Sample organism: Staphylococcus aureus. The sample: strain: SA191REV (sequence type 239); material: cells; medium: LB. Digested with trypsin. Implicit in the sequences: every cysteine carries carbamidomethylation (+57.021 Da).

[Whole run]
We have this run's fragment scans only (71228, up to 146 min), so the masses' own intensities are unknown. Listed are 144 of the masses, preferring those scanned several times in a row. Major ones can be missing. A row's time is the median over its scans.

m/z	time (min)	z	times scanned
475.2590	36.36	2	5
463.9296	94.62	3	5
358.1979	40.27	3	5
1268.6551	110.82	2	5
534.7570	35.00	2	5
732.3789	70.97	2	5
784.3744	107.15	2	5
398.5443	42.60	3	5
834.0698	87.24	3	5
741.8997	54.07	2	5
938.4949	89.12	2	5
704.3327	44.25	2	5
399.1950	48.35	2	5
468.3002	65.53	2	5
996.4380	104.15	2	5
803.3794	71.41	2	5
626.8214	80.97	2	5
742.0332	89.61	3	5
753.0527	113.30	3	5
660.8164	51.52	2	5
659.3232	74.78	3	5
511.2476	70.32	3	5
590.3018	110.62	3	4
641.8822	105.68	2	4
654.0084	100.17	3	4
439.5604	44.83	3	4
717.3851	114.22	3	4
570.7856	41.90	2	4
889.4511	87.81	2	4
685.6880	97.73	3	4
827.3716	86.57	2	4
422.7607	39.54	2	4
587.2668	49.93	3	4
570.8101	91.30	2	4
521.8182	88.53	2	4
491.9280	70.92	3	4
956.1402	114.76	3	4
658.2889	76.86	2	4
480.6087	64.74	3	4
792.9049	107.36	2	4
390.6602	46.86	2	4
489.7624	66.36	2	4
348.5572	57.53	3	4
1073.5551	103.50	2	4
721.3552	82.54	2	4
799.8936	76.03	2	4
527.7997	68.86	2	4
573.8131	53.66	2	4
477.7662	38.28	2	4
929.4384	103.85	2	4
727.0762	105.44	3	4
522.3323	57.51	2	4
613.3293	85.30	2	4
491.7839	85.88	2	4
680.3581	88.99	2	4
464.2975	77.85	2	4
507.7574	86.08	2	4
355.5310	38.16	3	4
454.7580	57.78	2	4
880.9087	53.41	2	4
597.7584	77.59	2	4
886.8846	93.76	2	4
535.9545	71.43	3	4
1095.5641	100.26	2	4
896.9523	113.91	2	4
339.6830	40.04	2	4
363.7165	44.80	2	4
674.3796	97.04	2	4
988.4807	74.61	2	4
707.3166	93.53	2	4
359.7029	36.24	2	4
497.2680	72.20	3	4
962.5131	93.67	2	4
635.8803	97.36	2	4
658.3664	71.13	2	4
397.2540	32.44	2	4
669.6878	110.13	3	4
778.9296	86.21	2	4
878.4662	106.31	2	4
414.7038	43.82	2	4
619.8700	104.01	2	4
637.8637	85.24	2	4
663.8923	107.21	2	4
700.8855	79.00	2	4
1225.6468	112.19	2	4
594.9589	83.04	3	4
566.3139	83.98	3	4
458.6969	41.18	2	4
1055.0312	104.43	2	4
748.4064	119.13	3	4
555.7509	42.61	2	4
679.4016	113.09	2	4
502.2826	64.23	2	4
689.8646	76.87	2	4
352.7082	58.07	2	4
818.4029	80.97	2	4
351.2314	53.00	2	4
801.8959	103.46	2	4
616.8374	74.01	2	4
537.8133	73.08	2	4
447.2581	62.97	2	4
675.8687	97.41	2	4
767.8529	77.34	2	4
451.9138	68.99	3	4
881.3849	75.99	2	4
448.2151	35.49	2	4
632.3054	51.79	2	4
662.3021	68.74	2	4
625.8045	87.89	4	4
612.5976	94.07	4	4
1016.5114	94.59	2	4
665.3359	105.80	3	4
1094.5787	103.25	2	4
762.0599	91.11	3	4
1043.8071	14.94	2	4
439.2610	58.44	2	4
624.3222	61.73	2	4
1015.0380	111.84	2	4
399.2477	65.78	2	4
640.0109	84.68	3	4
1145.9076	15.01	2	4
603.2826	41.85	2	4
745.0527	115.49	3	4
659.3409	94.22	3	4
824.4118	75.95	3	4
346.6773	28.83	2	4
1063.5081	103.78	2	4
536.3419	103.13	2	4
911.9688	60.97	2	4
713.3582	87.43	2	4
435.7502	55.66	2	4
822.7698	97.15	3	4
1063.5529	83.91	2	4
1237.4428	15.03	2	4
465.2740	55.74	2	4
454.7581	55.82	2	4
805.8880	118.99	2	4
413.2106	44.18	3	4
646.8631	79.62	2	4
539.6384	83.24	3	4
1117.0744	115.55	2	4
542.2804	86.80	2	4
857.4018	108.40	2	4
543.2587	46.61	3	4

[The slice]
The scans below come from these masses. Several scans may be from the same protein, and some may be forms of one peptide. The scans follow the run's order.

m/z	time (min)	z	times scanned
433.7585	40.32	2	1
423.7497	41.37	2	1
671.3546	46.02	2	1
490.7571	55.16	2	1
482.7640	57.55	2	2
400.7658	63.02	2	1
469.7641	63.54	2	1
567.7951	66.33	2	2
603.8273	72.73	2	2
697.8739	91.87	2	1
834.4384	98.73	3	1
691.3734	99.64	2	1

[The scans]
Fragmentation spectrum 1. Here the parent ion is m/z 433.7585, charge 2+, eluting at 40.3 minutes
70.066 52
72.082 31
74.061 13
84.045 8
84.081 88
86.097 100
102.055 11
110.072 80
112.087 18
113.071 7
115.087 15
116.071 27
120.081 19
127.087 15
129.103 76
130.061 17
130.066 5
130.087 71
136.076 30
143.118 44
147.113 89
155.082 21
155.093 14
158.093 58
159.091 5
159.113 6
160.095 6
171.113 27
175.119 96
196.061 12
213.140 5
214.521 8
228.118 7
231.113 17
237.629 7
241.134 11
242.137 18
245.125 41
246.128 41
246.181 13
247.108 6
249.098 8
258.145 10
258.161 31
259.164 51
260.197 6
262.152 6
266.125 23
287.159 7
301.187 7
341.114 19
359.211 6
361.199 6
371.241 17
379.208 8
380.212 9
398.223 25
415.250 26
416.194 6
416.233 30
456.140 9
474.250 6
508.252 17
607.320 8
Assignments: 147.113: y1, 260.197: y2, 266.125: b2, 379.208: b3, 508.252: b4, 607.320: b5, 129.103: y1-H2O, 130.087: y1-NH3, 249.098: b2-NH3, 361.199: b3-H2O, 72.082: imm(V), 84.045: imm(E-H2O), 84.081: imm(K-NH3), 86.097: imm(L/I), 102.055: imm(E), 110.072: imm(H)
Hits:
  HQIEVIK (prob. 0.95)
From: Glycosyl transferase family 1 (QU38_09835, A0AA40JLG0)

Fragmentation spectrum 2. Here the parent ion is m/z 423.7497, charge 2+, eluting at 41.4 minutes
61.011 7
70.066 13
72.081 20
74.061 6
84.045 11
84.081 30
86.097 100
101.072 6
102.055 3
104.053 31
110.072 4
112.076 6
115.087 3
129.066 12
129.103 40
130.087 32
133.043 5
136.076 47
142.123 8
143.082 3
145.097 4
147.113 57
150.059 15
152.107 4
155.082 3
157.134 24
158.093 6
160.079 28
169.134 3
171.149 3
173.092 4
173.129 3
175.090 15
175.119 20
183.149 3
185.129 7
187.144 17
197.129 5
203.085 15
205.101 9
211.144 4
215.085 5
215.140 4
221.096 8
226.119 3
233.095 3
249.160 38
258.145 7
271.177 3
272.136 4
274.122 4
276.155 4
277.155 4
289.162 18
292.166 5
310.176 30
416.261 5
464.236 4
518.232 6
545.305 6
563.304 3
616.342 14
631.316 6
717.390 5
Assignments: 147.113: y1, 276.155: y2, 464.236: y4, 563.304: y5, 185.129: b2, 129.103: y1-H2O, 130.087: y1-NH3, 258.145: y2-H2O, 157.134: a2, 72.081: imm(V), 74.061: imm(T), 84.045: imm(E-H2O), 84.081: imm(K-NH3), 86.097: imm(L/I), 102.055: imm(E)
Hits:
  AIVVSTEK (prob. 0.80)
From: Glycosyl transferase family 1 (QU38_09835, A0AA40JLG0), if the peptide is right

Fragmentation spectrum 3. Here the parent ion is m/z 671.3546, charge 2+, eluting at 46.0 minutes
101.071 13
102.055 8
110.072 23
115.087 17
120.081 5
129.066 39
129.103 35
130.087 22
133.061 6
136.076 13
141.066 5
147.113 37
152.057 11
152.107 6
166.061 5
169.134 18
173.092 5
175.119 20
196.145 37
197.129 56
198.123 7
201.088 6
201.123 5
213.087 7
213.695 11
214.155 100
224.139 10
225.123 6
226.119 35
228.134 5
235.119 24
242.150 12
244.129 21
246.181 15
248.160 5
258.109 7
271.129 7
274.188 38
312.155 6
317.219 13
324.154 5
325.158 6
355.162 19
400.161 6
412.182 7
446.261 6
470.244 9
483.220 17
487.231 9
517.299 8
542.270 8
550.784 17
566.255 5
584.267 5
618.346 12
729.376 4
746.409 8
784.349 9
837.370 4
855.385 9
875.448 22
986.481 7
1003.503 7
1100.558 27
Assignments: 147.113: y1, 246.181: y2, 317.219: y3, 446.261: y4, 517.299: y5, 618.346: y6, 746.409: y7, 875.448: y8, 1003.503: y9, 1100.558: y10, 550.784: y10++, 242.150: b2, 129.103: y1-H2O, 130.087: y1-NH3, 729.376: y7-NH3, 986.481: y9-NH3, 542.270: y10-NH3++, 224.139: b2-H2O, 225.123: b2-NH3, 101.071: a1, 214.155: a2, 355.162: int. PQE, 483.220: int. PQEQ, 584.267: int. PQEQT, 102.055: imm(E)
Hits:
  QIPQEQTAEAVK (prob. 0.99)
From: Aldo/keto reductase (GAY51_01560, A0A6A9GV42)

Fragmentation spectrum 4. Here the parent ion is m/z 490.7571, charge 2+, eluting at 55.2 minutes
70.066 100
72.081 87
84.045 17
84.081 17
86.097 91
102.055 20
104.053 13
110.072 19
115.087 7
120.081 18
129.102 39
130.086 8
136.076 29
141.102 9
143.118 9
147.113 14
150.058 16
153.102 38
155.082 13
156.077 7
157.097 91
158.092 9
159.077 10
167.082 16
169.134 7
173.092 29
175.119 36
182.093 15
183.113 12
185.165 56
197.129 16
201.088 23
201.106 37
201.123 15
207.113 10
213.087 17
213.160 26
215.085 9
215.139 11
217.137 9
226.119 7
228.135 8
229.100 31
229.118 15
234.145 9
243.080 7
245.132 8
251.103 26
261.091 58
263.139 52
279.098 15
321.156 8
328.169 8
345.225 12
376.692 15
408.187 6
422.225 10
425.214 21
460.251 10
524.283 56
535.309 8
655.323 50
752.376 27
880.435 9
Assignments: 147.113: y1, 234.145: y2, 422.225: y4, 535.309: y5, 201.088: b2, 129.102: y1-H2O, 130.086: y1-NH3, 173.092: a2, 84.045: imm(E-H2O), 84.081: imm(K-NH3), 86.097: imm(L/I), 102.055: imm(E), 104.053: imm(M)
Hits:
  AELMLSTSK at M+1 (prob. 0.65)
From: Glycosyl transferase family 1 (QU38_09835, A0AA40JLG0), if the peptide is right

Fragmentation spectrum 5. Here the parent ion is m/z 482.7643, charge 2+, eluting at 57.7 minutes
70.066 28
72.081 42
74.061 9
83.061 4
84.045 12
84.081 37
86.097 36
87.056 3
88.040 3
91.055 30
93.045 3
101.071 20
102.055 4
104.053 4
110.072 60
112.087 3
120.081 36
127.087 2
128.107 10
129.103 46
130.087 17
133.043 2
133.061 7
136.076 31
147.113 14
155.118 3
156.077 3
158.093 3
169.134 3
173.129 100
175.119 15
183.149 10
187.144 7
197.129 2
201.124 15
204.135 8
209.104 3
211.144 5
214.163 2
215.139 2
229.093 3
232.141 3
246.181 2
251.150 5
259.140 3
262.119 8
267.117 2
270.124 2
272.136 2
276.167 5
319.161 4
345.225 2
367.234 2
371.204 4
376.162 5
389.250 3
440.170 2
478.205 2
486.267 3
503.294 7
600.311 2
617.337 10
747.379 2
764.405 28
Assignments: 175.119: y1, 276.167: y2, 389.250: y3, 503.294: y4, 617.337: y5, 764.405: y6, 201.124: b2, 158.093: y1-NH3, 259.140: y2-NH3, 486.267: y4-NH3, 600.311: y5-NH3, 747.379: y6-NH3, 74.061: a1, 173.129: a2, 187.144: int. LT-CO, 197.129: int. LT-H2O, 215.139: int. LT, 229.093: int. NN, 262.119: int. FN, 376.162: int. FNN, 72.081: imm(V), 86.097: imm(L/I), 87.056: imm(N), 112.087: imm(R-NH3), 120.081: imm(F)
Hits:
  TVFNNLTR (prob. 0.99)
From: Glycosyl transferase family 1 (QU38_09835, A0AA40JLG0)

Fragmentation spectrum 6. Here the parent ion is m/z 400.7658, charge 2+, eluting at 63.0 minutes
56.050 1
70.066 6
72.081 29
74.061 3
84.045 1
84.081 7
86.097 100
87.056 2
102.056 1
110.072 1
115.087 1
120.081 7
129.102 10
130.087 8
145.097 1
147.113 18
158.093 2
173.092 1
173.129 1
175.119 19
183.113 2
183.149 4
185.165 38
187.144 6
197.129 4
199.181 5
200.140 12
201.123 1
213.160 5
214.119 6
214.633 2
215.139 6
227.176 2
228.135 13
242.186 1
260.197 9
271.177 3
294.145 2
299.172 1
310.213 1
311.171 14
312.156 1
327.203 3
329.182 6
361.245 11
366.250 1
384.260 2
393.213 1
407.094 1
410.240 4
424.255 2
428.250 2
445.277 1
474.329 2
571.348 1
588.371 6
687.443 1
Assignments: 147.113: y1, 260.197: y2, 361.245: y3, 474.329: y4, 588.371: y5, 687.443: y6, 213.160: b2, 327.203: b3, 129.102: y1-H2O, 130.087: y1-NH3, 242.186: y2-H2O, 571.348: y5-NH3, 185.165: a2, 187.144: int. IT-CO, 197.129: int. IT-H2O, 200.140: int. NI-CO, 214.119: int. VN, 215.139: int. IT, 228.135: int. NI, 311.171: int. NIT-H2O, 329.182: int. NIT, 428.250: int. VNIT, 72.081: imm(V), 74.061: imm(T), 84.081: imm(K-NH3), 86.097: imm(L/I), 87.056: imm(N)
Hits:
  LVNITIK (prob. 0.98)
From: Uncharacterized protein (ACR79_02820, W8U6A7)

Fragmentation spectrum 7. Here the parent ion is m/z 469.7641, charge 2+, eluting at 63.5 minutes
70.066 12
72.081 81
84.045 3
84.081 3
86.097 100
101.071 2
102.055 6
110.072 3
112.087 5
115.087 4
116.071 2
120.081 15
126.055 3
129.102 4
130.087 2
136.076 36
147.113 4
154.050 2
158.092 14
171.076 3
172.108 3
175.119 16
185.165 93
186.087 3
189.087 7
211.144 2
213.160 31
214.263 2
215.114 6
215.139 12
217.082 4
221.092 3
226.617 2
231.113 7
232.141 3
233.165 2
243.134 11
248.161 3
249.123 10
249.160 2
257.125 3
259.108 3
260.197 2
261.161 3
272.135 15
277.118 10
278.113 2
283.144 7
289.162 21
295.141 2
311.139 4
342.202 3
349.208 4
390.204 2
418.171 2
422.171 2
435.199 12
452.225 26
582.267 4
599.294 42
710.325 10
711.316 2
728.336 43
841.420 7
Assignments: none made
Hits: unknown
Some peaks fit a peptide that may have been co-isolated: VLEFYGGR, 2+, precursor 470.75. Ions: 175.119: y1, 213.160: b2, 232.141: y2, 289.162: y3, 342.202: b3, 452.225: y4, 599.294: y5, 728.336: y6, 841.420: y7

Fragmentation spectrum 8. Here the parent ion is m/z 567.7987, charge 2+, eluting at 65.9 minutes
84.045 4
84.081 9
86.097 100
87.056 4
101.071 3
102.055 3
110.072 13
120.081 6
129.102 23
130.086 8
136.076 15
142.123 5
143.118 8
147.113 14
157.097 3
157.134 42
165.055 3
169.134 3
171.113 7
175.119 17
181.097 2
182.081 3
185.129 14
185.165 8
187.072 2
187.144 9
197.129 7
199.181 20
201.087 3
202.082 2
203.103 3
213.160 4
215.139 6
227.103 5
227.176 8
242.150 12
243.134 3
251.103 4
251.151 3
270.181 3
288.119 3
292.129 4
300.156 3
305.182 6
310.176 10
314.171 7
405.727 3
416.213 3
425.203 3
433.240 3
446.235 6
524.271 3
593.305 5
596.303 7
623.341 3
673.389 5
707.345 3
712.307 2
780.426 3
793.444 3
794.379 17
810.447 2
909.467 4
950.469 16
Assignments: 175.119: y1, 446.235: y4, 593.305: y5, 707.345: y6, 794.379: y7, 950.469: y9, 185.129: b2, 242.150: b3, 157.134: a2, 129.102: int. GV-CO, 143.118: int. IG-CO, 157.097: int. GV, 171.113: int. IG, 202.082: int. SN, 270.181: int. IGV, 86.097: imm(L/I), 87.056: imm(N), 120.081: imm(F)
Hits:
  AIGVSNFGVDR (prob. 0.99)
From: Aldo/keto reductase (GAY51_01560, A0A6A9GV42)
Likely interfering peptide: ILEAIYQSAK, 2+, precursor 568.32. Ions: 147.113: y1, 227.176: b2, 305.182: y3, 433.240: y4, 596.303: y5, 780.426: y7, 909.467: y8

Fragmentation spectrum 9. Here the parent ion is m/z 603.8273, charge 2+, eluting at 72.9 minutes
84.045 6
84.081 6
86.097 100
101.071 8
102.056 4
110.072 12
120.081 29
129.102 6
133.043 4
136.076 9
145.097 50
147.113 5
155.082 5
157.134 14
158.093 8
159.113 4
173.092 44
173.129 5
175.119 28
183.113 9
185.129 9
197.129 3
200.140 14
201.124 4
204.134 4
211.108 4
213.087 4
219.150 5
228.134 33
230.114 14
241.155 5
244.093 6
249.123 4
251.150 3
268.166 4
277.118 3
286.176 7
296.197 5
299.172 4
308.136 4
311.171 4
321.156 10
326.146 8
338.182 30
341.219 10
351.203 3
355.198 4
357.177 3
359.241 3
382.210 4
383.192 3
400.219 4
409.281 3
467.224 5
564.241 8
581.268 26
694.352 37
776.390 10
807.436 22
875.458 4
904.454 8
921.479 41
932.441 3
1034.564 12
Assignments: 175.119: y1, 359.241: y3, 776.390: y7, 875.458: y8, 185.129: b2, 158.093: y1-NH3, 157.134: a2, 86.097: imm(L/I), 120.081: imm(F)
Hits:
  ALFVSTNDLAR (prob. 0.98)
From: Sensor protein kinase WalK (BN1321_260324, A0A0U1MPI5)

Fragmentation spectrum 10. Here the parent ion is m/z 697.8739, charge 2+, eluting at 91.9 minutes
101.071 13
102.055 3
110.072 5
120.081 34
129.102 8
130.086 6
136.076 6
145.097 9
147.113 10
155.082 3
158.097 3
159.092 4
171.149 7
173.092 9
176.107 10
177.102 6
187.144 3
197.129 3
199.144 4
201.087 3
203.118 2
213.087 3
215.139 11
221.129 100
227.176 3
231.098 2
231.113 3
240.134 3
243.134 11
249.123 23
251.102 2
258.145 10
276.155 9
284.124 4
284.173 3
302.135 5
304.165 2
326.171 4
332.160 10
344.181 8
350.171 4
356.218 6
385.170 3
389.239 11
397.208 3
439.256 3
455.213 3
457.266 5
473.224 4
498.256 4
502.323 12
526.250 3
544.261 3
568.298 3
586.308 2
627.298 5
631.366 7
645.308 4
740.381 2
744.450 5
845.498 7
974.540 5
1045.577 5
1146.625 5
Assignments: 147.113: y1, 276.155: y2, 389.239: y3, 502.323: y4, 631.366: y5, 744.450: y6, 845.498: y7, 974.540: y8, 1045.577: y9, 1146.625: y10, 249.123: b2, 350.171: b3, 129.102: y1-H2O, 130.086: y1-NH3, 258.145: y2-H2O, 231.113: b2-H2O, 332.160: b3-H2O, 221.129: a2, 145.097: int. TA-CO, 155.082: int. TA-H2O, 173.092: int. TA, 187.144: int. TL-CO, 197.129: int. TL-H2O, 201.087: int. AE, 213.087: int. ET-H2O, 215.139: int. TL, 227.176: int. LL, 231.098: int. ET, 243.134: int. LE, 284.124: int. TAE-H2O, 302.135: int. TAE, 326.171: int. ETL-H2O, 344.181: int. ETL, 356.218: int. LEL, 457.266: int. TLEL, 473.224: int. ETLE, 102.055: imm(E), 120.081: imm(F)
Hits:
  TFTAETLELLEK (prob. 0.99)
From: Uncharacterized protein (ACR79_02820, W8U6A7)

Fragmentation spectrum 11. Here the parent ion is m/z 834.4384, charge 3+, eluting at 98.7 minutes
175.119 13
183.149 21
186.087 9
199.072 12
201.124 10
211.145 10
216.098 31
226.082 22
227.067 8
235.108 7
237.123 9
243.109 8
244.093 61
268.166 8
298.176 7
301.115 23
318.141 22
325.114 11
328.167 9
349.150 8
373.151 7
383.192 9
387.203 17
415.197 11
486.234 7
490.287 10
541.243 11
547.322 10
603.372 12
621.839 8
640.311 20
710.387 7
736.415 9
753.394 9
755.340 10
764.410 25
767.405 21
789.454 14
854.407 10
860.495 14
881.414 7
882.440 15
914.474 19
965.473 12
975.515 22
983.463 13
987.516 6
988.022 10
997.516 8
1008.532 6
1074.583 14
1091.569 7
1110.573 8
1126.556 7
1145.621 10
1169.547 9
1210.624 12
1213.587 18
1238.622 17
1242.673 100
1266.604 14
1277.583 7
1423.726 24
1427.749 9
Assignments: none made
Hits: unassigned

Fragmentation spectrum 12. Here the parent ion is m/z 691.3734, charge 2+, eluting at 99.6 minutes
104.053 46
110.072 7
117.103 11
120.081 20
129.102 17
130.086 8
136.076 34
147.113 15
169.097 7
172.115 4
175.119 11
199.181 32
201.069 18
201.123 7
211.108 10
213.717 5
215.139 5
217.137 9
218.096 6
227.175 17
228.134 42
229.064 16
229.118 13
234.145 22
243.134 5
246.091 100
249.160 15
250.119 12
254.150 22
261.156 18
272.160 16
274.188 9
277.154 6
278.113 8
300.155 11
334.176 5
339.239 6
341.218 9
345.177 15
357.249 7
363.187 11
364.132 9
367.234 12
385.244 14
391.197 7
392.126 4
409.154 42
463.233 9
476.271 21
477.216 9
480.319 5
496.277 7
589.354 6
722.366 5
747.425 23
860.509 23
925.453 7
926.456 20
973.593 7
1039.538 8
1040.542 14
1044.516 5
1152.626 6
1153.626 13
Assignments: 147.113: y1, 234.145: y2, 363.187: y3, 476.271: y4, 589.354: y5, 747.425: y7, 860.509: y8, 973.593: y9, 246.091: b2, 409.154: b3, 129.102: y1-H2O, 130.086: y1-NH3, 345.177: y3-H2O, 229.064: b2-NH3, 392.126: b3-NH3, 218.096: a2, 199.181: int. IL-CO, 215.139: int. TI, 227.175: int. IL, 243.134: int. LE, 249.160: int. YI-CO, 250.119: int. NY-CO, 254.150: int. LGT-H2O, 272.160: int. LGT, 277.154: int. YI, 278.113: int. NY, 385.244: int. ILGT, 391.197: int. NYI, 104.053: imm(M), 136.076: imm(Y)
Hits:
  MNYILGTILESK (prob. 0.50)
  MNYIIGTILESK (prob. 0.50)
From: Glycosyl transferase family 1 (QU38_09835, A0AA40JLG0)

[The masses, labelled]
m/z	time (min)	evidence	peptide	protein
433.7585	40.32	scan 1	HQIEVIK	Glycosyl transferase family 1 (A0AA40JLG0)
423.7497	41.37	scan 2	AIVVSTEK (uncertain)	Glycosyl transferase family 1 (A0AA40JLG0), if the peptide is right
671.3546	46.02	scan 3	QIPQEQTAEAVK	Aldo/keto reductase (A0A6A9GV42)
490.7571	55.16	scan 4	AELMLSTSK at M+1 (uncertain)	Glycosyl transferase family 1 (A0AA40JLG0), if the peptide is right
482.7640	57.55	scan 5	TVFNNLTR	Glycosyl transferase family 1 (A0AA40JLG0)
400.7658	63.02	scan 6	LVNITIK	Uncharacterized protein (W8U6A7)
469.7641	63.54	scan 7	unknown	-
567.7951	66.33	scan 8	AIGVSNFGVDR	Aldo/keto reductase (A0A6A9GV42)
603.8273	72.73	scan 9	ALFVSTNDLAR	Sensor protein kinase WalK (A0A0U1MPI5)
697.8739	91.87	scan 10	TFTAETLELLEK	Uncharacterized protein (W8U6A7)
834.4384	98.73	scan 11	unknown	-
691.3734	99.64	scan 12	MNYILGTILESK (I or L uncertain)	Glycosyl transferase family 1 (A0AA40JLG0)

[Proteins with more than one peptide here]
- Scans 1, 5 and 12: 3 peptides of Glycosyl transferase family 1 (QU38_09835, A0AA40JLG0). These scans cover residues 1-12, 263-270 and 334-340 of its 490 residues. Scans 2 and 4 may belong here too.
- Scans 3 and 8: 2 peptides of Aldo/keto reductase (GAY51_01560, A0A6A9GV42). These scans cover residues 21-32 and 130-140 of its 282 residues.
- Scans 6 and 10: 2 peptides of Uncharacterized protein (ACR79_02820, W8U6A7). These scans cover residues 8-19 and 35-41 of its 65 residues.